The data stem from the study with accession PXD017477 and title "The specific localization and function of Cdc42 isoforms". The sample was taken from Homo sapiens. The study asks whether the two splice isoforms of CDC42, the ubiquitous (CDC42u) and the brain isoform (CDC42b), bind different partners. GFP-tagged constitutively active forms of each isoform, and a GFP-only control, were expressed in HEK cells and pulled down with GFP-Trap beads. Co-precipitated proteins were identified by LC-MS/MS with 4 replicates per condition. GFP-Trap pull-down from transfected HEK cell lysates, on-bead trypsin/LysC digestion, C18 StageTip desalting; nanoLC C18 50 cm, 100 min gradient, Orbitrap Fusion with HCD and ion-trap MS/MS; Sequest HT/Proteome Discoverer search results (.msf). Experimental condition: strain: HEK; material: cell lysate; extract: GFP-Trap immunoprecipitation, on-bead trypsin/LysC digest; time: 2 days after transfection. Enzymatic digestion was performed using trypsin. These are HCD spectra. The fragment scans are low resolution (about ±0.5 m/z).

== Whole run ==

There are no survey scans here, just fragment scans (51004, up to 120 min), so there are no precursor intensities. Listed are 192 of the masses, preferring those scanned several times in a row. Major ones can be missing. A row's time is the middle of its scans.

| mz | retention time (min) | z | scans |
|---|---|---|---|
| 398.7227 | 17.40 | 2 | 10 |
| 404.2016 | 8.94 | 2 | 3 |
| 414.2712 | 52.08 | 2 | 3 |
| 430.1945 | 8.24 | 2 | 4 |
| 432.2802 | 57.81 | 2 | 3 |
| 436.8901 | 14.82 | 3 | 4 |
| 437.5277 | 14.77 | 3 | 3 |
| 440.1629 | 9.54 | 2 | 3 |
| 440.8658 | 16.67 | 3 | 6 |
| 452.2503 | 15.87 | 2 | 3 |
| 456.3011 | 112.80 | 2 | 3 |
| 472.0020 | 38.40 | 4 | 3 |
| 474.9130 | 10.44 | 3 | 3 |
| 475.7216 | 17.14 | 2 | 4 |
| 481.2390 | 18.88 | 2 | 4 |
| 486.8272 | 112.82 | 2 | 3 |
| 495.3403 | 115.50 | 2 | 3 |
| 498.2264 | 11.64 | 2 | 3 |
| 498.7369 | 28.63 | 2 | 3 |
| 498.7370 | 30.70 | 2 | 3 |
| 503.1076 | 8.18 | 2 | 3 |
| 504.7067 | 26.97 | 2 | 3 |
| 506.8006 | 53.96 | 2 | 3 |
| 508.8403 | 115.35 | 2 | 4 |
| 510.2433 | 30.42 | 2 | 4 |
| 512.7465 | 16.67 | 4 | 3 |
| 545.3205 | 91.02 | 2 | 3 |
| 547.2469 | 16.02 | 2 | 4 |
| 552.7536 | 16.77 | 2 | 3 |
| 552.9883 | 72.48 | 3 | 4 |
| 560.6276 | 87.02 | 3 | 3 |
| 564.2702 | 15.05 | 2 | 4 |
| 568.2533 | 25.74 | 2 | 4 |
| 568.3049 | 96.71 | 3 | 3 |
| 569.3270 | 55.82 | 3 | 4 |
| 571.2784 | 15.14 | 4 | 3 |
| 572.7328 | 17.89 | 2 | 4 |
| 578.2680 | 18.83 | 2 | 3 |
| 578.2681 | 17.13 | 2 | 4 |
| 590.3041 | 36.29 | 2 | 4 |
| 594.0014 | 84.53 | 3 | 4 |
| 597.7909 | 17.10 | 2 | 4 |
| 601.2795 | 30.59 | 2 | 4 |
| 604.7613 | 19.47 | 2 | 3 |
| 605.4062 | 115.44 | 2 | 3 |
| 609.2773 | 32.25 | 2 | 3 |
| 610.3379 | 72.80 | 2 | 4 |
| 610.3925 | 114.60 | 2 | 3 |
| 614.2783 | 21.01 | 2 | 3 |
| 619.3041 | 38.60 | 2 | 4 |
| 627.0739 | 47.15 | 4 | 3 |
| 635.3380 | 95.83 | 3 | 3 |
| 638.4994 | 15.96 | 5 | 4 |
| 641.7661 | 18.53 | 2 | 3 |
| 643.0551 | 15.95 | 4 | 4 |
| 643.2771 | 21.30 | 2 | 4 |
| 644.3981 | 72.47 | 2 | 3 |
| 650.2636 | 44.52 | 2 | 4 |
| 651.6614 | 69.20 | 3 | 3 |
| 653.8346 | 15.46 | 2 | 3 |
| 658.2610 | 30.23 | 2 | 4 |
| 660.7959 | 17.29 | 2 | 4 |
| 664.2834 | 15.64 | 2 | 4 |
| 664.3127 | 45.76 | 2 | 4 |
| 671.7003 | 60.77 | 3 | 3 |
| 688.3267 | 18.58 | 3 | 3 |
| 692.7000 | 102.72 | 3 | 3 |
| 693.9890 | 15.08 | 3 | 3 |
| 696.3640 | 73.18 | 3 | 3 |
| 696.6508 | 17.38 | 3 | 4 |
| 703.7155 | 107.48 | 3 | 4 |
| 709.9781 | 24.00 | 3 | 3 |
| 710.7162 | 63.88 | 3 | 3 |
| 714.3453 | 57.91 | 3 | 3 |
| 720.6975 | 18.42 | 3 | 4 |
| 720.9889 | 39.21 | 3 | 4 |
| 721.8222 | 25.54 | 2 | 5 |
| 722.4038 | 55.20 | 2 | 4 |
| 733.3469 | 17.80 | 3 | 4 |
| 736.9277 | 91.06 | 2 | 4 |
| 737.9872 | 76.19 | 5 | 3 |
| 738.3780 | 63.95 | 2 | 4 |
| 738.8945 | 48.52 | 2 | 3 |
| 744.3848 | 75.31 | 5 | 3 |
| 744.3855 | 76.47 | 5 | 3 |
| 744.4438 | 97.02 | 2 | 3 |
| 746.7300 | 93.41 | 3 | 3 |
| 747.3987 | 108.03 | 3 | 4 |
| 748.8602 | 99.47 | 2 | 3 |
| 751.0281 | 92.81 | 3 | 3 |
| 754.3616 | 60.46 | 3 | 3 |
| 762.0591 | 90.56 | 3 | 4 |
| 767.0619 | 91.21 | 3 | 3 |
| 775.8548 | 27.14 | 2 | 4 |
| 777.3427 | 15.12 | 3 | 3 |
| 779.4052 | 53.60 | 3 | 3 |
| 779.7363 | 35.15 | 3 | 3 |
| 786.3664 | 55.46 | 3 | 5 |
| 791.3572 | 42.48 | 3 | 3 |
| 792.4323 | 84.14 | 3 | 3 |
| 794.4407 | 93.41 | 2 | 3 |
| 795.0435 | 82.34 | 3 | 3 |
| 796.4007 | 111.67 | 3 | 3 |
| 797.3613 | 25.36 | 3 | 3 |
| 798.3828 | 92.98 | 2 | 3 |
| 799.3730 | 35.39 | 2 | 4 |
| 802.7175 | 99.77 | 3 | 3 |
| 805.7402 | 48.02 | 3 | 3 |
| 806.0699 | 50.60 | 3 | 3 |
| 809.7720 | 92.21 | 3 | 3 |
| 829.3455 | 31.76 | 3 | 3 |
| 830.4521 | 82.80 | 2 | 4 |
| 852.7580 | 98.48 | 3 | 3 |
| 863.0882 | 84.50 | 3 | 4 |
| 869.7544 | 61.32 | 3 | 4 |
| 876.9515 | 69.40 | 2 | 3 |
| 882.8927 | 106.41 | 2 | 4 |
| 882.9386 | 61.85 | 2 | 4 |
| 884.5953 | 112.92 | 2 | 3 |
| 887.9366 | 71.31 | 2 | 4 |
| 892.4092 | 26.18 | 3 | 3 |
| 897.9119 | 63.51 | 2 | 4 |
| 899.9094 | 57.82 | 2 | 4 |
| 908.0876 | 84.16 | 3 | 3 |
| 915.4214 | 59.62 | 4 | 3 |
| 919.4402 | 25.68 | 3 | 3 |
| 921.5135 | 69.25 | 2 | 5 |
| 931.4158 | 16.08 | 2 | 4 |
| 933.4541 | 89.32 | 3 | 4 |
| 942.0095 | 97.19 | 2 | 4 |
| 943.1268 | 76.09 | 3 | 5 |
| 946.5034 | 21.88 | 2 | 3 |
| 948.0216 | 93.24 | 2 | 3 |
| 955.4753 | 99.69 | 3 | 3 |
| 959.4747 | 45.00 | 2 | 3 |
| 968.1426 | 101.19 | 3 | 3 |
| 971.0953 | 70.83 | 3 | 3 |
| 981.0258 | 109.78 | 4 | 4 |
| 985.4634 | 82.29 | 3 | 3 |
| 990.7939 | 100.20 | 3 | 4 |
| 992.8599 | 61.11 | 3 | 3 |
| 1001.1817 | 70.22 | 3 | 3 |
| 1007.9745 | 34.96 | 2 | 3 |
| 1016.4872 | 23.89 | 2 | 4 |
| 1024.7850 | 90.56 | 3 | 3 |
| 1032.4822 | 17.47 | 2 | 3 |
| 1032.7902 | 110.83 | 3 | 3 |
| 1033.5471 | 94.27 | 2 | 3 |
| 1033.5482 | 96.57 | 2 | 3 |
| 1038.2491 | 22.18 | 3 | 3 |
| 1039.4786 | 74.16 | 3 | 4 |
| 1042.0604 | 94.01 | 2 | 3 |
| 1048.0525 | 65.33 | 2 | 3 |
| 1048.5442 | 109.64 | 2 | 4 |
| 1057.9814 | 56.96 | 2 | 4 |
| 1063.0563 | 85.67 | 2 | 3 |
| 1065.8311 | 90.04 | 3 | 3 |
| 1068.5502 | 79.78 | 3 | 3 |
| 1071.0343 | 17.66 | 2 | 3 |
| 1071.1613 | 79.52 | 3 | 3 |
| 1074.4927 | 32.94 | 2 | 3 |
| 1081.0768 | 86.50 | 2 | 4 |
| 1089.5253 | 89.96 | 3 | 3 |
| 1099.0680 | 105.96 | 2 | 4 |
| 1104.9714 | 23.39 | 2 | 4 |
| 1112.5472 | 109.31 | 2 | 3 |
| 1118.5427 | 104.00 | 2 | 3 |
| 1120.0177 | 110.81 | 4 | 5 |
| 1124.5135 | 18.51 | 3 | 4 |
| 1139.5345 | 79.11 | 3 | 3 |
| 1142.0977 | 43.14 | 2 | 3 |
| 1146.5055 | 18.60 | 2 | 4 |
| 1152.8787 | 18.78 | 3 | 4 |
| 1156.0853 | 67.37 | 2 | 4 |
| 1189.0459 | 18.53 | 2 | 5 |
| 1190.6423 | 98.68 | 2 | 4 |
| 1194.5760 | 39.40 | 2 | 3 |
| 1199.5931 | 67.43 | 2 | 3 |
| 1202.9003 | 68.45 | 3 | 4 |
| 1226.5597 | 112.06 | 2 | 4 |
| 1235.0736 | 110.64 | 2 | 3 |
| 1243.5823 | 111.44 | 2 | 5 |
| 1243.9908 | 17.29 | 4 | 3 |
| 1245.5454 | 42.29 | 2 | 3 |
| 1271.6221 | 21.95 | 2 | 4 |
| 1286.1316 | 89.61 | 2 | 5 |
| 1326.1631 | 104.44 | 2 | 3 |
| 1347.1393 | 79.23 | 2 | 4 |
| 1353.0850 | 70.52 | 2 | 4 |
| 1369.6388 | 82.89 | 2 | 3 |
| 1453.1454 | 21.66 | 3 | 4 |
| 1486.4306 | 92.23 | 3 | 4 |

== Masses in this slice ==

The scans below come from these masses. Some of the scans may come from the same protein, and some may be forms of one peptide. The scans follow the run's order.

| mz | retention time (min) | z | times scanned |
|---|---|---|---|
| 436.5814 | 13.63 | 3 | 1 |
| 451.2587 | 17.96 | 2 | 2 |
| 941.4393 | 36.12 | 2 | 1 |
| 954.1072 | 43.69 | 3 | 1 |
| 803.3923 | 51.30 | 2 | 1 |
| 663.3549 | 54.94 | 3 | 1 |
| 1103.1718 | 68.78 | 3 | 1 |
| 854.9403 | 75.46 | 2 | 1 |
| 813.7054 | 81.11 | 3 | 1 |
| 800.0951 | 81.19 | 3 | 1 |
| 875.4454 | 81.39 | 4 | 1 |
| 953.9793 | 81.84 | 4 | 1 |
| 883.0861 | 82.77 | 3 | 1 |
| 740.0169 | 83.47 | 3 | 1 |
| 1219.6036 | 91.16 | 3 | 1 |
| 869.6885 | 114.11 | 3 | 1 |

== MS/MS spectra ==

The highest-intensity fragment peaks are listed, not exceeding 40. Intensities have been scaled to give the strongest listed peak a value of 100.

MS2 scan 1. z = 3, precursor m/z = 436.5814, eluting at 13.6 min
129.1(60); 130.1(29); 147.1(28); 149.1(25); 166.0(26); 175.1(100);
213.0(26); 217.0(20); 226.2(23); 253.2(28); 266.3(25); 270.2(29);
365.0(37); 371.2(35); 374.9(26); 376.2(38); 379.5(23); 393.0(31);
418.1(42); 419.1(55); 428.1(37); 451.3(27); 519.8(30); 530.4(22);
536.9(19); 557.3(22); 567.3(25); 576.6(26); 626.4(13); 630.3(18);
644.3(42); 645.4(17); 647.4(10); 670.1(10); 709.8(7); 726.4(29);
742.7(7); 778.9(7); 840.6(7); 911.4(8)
Assignment: LRASESPVHRR
Certainty: 99%
Protein: Polyisoprenoid diphosphate/phosphate phosphohydrolase PLPP6 (PLPP6, Q8IY26)
Ions assigned: 175.1: y1, 644.3: b6, 376.2: y6(2+), 371.2: b7(2+), 519.8: y9(2+), 270.2: b2, 253.2: b2-17, 451.3: y3-17, 166.0: y2(2+), 567.3: y4, 557.3: b5, 645.4: b6 M+1, 647.4: y5-17, 840.6: b8

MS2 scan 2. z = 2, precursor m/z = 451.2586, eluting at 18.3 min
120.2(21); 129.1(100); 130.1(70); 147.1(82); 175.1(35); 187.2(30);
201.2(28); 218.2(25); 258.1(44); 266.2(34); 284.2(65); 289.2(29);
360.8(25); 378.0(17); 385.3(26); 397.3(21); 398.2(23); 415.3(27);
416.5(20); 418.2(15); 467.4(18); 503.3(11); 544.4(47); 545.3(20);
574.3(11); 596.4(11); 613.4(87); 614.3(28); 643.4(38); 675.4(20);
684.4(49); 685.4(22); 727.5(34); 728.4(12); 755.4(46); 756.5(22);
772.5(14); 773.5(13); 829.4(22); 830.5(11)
Assignment: EEVVRAAK
Certainty: 95%
Protein: Integrin alpha-10 (ITGA10, O75578)
Ions assigned: 129.1: y1-18, 613.4: b5, 147.1: y1, 684.4: b6, 544.4: y5, 755.4: b7, 643.4: y6, 289.2: y3, 201.2: y2-17, 614.3: b5 M+1, 218.2: y2, 756.5: b7 M+1, 685.4: b6 M+1, 545.3: y5 M+1, 772.5: y7, 596.4: b5-17

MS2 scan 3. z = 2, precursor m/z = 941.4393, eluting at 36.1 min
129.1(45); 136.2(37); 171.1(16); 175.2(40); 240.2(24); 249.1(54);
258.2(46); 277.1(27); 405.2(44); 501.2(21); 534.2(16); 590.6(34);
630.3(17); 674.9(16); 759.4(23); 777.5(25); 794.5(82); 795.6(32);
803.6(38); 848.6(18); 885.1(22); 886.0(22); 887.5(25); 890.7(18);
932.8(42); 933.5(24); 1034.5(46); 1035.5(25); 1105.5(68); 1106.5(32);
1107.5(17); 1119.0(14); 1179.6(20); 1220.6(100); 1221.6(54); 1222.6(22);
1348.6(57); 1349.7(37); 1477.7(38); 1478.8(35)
Assignment: LYQEKDAFQEEYYR
Certainty: 99%
Protein: 1-acyl-sn-glycerol-3-phosphate acyltransferase delta (AGPAT4, Q9NRZ5)
Ions assigned: 1220.6: y9, 1105.5: y8, 1348.6: y10, 1221.6: y9 M+1, 249.1: a2, 1034.5: y7, 405.2: b3, 932.8: p-18(2+), 175.2: y1, 1477.7: y11, 803.6: y12(2+), 1349.7: y10 M+1, 136.2: immonium Y, 1478.8: y11 M+1, 1106.5: y8 M+1, 277.1: b2, 887.5: y6, 777.5: b6, 1035.5: y7 M+1, 759.4: y5 or b6-18, 885.1: y13(2+), 501.2: y3, 848.6: b7, 630.3: y4, 674.9: y10(2+), 534.2: b4

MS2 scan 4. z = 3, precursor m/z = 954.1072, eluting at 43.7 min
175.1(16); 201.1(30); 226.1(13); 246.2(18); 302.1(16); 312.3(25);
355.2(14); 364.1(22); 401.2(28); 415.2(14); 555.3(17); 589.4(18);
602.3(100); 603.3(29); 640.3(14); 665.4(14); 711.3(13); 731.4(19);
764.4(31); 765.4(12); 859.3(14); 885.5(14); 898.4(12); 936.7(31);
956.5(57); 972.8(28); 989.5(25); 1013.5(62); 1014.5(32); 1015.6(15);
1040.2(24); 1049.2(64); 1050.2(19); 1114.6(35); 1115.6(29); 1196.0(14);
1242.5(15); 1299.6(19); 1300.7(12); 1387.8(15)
Assignment: VTEAPCYPGAPSTEASGQTGPQEPTSARA
Certainty: 90%
Protein: Alpha-taxilin (TXLNA, P40222)
Ions assigned: 602.3: y6, 1049.2: y22(2+), 1013.5: y10, 956.5: y9, 1114.6: y11, 1014.5: y10 M+1, 936.7: y19(2+), 764.4: b7, 201.1: b2, 1115.6: y11 M+1, 603.3: y6 M+1, 401.2: b4, 989.5: b10, 312.3: b3-18, 1040.2: y22-18(2+), 731.4: y7, 1299.6: y13, 246.2: y2, 302.1: a3 or y6(2+), 1242.5: y12, 765.4: b7 M+1, 1300.7: y13 M+1

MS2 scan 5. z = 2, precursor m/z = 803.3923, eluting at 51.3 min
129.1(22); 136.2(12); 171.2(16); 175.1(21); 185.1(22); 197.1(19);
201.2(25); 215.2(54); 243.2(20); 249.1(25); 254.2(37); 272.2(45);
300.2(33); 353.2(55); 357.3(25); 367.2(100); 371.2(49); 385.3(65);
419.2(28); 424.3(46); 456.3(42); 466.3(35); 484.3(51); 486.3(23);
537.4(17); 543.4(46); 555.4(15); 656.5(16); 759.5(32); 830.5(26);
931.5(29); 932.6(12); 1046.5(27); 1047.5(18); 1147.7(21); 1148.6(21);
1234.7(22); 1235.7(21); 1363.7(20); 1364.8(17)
Assignment: EIESTDTACIGPTLR
Certainty: 90%
Protein: Exocyst complex component 6B (EXOC6B, Q9Y2D4)
Ions assigned: 215.2: a2, 371.2: y3-18 or y7-18(2+), 543.4: y5, 466.3: y9(2+), 759.5: y7, 931.5: y9, 1046.5: y10, 830.5: y8, 486.3: y4, 1234.7: y12, 175.1: y1, 1235.7: y12 M+1, 1147.7: y11, 243.2: b2, 1363.7: y13, 1047.5: y10 M+1, 1364.8: y13 M+1, 656.5: y6, 932.6: y9 M+1

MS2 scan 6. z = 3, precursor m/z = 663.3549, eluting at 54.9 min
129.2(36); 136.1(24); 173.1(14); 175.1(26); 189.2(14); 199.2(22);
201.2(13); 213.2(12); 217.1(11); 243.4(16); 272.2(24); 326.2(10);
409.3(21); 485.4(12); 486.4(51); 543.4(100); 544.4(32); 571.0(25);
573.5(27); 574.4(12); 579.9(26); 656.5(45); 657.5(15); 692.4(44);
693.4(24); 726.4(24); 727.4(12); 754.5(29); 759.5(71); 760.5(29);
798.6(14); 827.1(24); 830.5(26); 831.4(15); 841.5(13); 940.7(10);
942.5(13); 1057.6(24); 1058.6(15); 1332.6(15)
Against scan 5, the neutral mass is about 382.27 Da heavier. Shared peaks include scan 5's y1, y4, y5, y6, y7 and y8.
Assignment: ILREIESTDTACIGPTLR
Certainty: 90%
Protein: Exocyst complex component 6B (EXOC6B, Q9Y2D4)
Ions assigned: 543.4: y5, 759.5: y7, 486.4: y4, 656.5: y6, 544.4: y5 M+1, 754.5: b6, 760.5: y7 M+1, 579.9: b10(2+), 830.5: y8, 175.1: y1, 571.0: b10-18(2+), 1057.6: b9, 272.2: y5(2+), 726.4: a6, 199.2: a2, 1332.6: b12, 1058.6: b9 M+1, 657.5: y6 M+1, 831.4: y8 M+1, 942.5: b8, 841.5: b7

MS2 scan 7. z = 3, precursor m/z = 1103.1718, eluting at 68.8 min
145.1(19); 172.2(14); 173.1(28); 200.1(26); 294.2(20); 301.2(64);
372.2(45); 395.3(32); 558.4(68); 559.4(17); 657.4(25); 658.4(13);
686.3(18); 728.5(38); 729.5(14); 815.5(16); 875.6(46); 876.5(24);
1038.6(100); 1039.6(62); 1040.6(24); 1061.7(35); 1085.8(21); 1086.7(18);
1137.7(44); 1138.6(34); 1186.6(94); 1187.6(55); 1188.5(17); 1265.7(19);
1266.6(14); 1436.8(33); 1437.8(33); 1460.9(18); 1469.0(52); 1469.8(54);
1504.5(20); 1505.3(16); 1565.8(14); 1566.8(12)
Assignment: TAQAPEDRSTEPDGSEAEGNQVYFAVYTFK
Certainty: 99%
Protein: Dynamin-binding protein (DNMBP, Q6XZF7)
Ions assigned: 1038.6: y8, 1186.6: b11, 558.4: y4, 301.2: b3, 1039.6: y8 M+1, 1187.6: b11 M+1, 1469.0: y26(2+), 875.6: y7, 372.2: b4, 1137.7: y9, 728.5: y6, 1061.7: y19(2+), 1138.6: y9 M+1, 1436.8: y12, 1437.8: b14-18, 395.3: y3, 173.1: b2, 657.4: y5, 876.5: y7 M+1, 1085.8: b21(2+), 1504.5: y27(2+), 294.2: y2, 145.1: a2, 1265.7: y10, 559.4: y4 M+1, 1565.8: y13, 729.5: y6 M+1, 658.4: y5 M+1, 1566.8: y13 M+1

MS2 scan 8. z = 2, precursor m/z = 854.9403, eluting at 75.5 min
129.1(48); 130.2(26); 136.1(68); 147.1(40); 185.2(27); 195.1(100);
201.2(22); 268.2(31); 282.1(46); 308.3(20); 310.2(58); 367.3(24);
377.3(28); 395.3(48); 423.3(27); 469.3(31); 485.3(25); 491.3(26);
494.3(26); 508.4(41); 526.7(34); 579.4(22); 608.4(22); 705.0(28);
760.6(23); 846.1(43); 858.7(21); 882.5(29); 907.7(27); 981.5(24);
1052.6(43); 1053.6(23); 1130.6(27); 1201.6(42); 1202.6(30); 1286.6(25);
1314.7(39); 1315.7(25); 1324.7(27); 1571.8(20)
Assignment: HGSILACAEVAYALYK
Certainty: 90%
Protein: Tubulin-specific chaperone D (TBCD, Q9BTW9)
Ions assigned: 195.1: b2, 136.1: immonium Y, 310.2: y2, 395.3: b4, 129.1: y1-18, 282.1: b3, 846.1: p-18(2+), 1052.6: b11, 1201.6: y11, 508.4: b5, 147.1: y1, 1314.7: y12, 1202.6: y11 M+1, 882.5: b9, 377.3: b4-18, 423.3: y3, 1130.6: y10, 494.3: y4, 491.3: b10(2+) or b5-17, 1286.6: b13, 1315.7: y12 M+1, 981.5: b10, 367.3: a4, 1053.6: b11 M+1, 608.4: b12(2+), 579.4: b6, 1571.8: y15

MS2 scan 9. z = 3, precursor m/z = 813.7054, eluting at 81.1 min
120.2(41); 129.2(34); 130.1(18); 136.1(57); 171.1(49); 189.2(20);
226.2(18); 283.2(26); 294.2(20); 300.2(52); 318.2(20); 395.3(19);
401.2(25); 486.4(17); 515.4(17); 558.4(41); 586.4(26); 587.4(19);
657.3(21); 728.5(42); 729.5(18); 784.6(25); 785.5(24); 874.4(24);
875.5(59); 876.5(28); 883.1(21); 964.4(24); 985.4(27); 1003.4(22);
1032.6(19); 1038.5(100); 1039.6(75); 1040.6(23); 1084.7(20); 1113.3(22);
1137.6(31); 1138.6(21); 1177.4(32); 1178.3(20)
Compared with scan 7, this peptide measures about 868.40 Da lighter. Recurring here: that scan's y2, y3, y4, y5, y6, y7, y8 and y9. Moved by the same mass: scan 7's b11 to 318.2 (b3 here).
Assignment: STEPDGSEAEGNQVYFAVYTFK
Certainty: 99%
Protein: Dynamin-binding protein (DNMBP, Q6XZF7)
Ions assigned: 1038.5: y8, 1039.6: y8 M+1, 875.5: y7, 136.1: immonium Y, 300.2: b3-18, 171.1: b2-18, 728.5: y6, 120.2: immonium F, 558.4: y4, 129.2: y1-18, 1137.6: y9, 876.5: y7 M+1, 985.4: b10-18, 874.4: b9, 1003.4: b10, 657.3: y5, 883.1: b17-18(2+), 1138.6: y9 M+1, 189.2: b2, 294.2: y2, 318.2: b3, 395.3: y3, 729.5: y6 M+1

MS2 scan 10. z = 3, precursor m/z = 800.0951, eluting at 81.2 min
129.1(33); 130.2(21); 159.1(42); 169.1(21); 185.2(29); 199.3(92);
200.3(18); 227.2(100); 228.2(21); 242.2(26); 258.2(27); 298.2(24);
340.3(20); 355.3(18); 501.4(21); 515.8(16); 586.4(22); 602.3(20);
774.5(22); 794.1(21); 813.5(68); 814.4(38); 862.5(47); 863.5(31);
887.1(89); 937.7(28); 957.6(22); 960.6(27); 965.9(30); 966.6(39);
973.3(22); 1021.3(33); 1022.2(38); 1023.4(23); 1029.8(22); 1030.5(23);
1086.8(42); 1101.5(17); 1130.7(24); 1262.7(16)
Assignment: LLQQ(deam)SQDPLLMGLFPTNPKEK
Certainty: 45%
Not ruled out: LLQQSQ(deam)DPLLMGLFPTNPKEK (30%); LLQQSQDPLLMGLFPTN(deam)PKEK (10%)
Protein: Unconventional myosin-XIX (MYO19, Q96H55)
Ions assigned (first sequence): 227.2: b2, 199.3: a2, 813.5: y7, 1086.8: y19(2+), 129.1: y1-18, 258.2: y2-18, 960.6: y8, 1130.7: y10, 501.4: y4, 355.3: b3

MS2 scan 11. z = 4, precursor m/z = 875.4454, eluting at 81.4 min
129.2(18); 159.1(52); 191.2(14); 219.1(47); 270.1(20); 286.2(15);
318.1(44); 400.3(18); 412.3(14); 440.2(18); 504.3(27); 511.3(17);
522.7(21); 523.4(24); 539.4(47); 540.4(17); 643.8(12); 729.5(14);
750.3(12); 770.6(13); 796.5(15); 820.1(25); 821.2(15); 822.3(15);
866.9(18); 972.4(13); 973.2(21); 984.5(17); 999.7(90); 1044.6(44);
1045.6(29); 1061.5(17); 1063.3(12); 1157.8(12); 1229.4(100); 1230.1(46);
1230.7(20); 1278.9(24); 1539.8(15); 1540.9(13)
Assignment: SMVWPGDGLVPDTAEPHVAPSPTLPSTEDVIRK
Certainty: 90%
Protein: ARF GTPase-activating protein GIT2 (GIT2, Q14161)
Ions assigned: 1229.4: y23(2+), 999.7: y29(3+), 159.1: immonium W, 219.1: b2, 1044.6: y9, 318.1: b3, 1045.6: y9 M+1, 504.3: b4, 820.1: y23(3+), 1278.9: y24(2+), 522.7: y9(2+), 129.2: y1-18, 1061.5: y30(3+), 286.2: y2-17, 1539.8: y14, 191.2: a2, 770.6: y14(2+), 972.4: y18(2+), 1540.9: y14 M+1, 1157.8: y10

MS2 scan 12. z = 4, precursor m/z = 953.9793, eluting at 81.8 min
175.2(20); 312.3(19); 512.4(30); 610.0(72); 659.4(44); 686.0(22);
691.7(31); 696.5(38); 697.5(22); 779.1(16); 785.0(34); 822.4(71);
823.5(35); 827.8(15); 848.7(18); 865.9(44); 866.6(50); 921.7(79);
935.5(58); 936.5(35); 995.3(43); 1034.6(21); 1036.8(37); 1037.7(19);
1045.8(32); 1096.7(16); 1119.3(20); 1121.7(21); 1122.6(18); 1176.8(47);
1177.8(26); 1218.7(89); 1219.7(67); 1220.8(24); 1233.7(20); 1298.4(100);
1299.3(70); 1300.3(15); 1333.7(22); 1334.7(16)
Assignment: RVLIVDWDVHHGQGTQFTFDQDPSVLYFSIHR
Certainty: 99%
Protein: Protein deacetylase HDAC6 (HDAC6, Q9UBN7)
Ions assigned: 1298.4: b22(2+), 1218.7: y10, 921.7: b16(2+), 610.0: y10(2+), 822.4: y6, 1219.7: y10 M+1, 935.5: y7, 1176.8: b20(2+), 659.4: y5, 865.9: b22(3+), 995.3: b17(2+), 696.5: b6, 1036.8: b18-18(2+), 936.5: y7 M+1, 823.5: y6 M+1, 785.0: b20(3+), 1045.8: b18(2+), 512.4: y4, 697.5: b6 M+1, 686.0: b11(2+), 1333.7: y11, 1034.6: y8, 1121.7: y9, 1233.7: b10, 175.2: y1, 1119.3: b19(2+), 312.3: y2, 1122.6: y9 M+1, 1096.7: b9, 1334.7: y11 M+1, 827.8: b21(3+)

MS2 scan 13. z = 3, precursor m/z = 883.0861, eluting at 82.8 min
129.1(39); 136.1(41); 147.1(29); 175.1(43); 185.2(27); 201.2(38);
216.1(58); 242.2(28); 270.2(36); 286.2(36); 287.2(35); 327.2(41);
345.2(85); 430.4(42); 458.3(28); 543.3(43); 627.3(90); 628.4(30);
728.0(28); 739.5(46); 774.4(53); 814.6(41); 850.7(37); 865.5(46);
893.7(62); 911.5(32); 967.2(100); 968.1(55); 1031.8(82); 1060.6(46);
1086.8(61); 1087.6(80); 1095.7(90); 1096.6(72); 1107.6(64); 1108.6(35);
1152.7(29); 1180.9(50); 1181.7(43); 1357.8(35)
Assignment: SSLGIQEFSACMQASPVHFPNGSPR
Certainty: 90%
Protein: Dedicator of cytokinesis protein 4 (DOCK4, Q8N1I0)
Ions assigned: 967.2: y18(2+), 627.3: y6, 1095.7: y20(2+), 345.2: b4, 1031.8: y19(2+), 1107.6: y10, 893.7: y17(2+), 774.4: y7, 1180.9: y22(2+), 543.3: y15(3+), 175.1: y1 or b2, 327.2: b4-18, 814.6: y15(2+), 270.2: b3-18, 1108.6: y10 M+1, 911.5: y8, 628.4: y6 M+1, 147.1: a2, 458.3: b5

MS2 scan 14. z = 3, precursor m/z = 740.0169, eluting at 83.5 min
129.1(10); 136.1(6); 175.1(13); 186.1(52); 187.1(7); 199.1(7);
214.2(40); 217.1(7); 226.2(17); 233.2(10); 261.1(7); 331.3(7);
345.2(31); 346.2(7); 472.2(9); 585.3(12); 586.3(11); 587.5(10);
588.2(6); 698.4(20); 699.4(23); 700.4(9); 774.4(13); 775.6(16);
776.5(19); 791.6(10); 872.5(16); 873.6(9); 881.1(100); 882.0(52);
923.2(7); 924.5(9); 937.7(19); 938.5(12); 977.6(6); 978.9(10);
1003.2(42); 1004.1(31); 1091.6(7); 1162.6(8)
Assignment: NVMIPIFHDMMDWEQRR
Certainty: 99%
Protein: Dedicator of cytokinesis protein 4 (DOCK4, Q8N1I0)
Ions assigned: 881.1: y13(2+), 186.1: a2, 1003.2: y15(2+), 214.2: b2, 345.2: b3, 937.7: y14(2+), 774.4: y5, 175.1: y1, 331.3: y2, 588.2: y4

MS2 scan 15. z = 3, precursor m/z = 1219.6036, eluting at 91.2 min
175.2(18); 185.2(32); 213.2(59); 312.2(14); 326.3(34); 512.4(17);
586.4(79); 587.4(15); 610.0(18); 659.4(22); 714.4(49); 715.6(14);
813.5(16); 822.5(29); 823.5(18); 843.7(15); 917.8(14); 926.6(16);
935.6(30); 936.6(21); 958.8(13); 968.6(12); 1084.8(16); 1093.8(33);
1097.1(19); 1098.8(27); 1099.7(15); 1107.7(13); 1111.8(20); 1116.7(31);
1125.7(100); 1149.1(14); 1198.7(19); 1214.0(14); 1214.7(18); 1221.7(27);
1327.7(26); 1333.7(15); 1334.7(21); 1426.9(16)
Relative to scan 12, this peptide measures about 156.10 Da lighter. The peaks in common include scan 12's y1, y2, y4, y5, y6, y7, y10(2+) and y11. Moved by the same mass, divided by the ion's charge: that scan's b16(2+) to 843.7 (b15(2+) here), b20(2+) to 1098.8 (b19(2+) here).
Assignment: VLIVDWDVHHGQGTQFTFDQDPSVLYFSIHR
Certainty: 90%
Protein: Protein deacetylase HDAC6 (HDAC6, Q9UBN7)
Ions assigned: 213.2: b2, 326.3: b3, 185.2: a2, 935.6: y7, 822.5: y6, 1098.8: b19(2+), 659.4: y5, 936.6: y7 M+1, 175.2: y1, 610.0: y10(2+), 1214.7: b10, 512.4: y4, 813.5: a7, 1333.7: y11, 843.7: b15(2+), 312.2: y2, 1149.1: y29(3+), 958.8: b17-18(2+)

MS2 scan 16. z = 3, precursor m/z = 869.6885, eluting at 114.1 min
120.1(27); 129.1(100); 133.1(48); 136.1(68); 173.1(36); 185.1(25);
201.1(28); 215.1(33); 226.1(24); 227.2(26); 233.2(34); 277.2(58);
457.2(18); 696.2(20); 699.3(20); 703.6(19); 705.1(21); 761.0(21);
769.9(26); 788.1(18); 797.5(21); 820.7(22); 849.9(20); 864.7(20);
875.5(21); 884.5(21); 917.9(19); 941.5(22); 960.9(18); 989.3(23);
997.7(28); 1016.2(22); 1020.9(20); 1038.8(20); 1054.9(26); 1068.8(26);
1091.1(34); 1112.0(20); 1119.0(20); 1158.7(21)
Assignment: no peptide assigned

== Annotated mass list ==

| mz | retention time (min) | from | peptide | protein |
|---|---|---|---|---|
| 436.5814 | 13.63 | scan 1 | LRASESPVHRR | PLPP6 |
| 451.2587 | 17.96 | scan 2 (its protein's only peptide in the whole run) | EEVVRAAK | ITGA10 (rests on one peptide) |
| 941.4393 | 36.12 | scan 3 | LYQEKDAFQEEYYR | AGPAT4 |
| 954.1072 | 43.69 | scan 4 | VTEAPCYPGAPSTEASGQTGPQEPTSARA | TXLNA |
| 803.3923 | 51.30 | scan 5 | EIESTDTACIGPTLR | EXOC6B |
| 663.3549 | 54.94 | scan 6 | ILREIESTDTACIGPTLR | EXOC6B |
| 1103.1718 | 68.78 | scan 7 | TAQAPEDRSTEPDGSEAEGNQVYFAVYTFK | DNMBP |
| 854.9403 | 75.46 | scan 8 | HGSILACAEVAYALYK | TBCD |
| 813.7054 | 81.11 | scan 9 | STEPDGSEAEGNQVYFAVYTFK | DNMBP |
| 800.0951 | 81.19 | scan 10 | LLQQ(deam)SQDPLLMGLFPTNPKEK (uncertain) | MYO19 |
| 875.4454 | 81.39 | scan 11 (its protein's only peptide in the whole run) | SMVWPGDGLVPDTAEPHVAPSPTLPSTEDVIRK | GIT2 (rests on one peptide) |
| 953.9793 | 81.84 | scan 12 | RVLIVDWDVHHGQGTQFTFDQDPSVLYFSIHR | HDAC6 |
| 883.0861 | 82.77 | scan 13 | SSLGIQEFSACMQASPVHFPNGSPR | DOCK4 |
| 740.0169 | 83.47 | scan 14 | NVMIPIFHDMMDWEQRR | DOCK4 |
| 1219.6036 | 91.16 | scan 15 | VLIVDWDVHHGQGTQFTFDQDPSVLYFSIHR | HDAC6 |
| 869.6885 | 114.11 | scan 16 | no label | - |

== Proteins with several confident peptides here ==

- Scans 5 and 6: 2 peptides of Exocyst complex component 6B (EXOC6B, Q9Y2D4). These scans cover residues 21-38 of its 811 residues.
- Scans 7 and 9: 2 peptides of Dynamin-binding protein (DNMBP, Q6XZF7). These scans cover residues 1496-1525 of its 1577 residues.
- Scans 12 and 15: 2 peptides of Protein deacetylase HDAC6 (HDAC6, Q9UBN7). These scans cover residues 246-277 of its 1215 residues.
- Scans 13 and 14: 2 peptides of Dedicator of cytokinesis protein 4 (DOCK4, Q8N1I0). These scans cover residues 1083-1099 and 1585-1609 of its 1966 residues.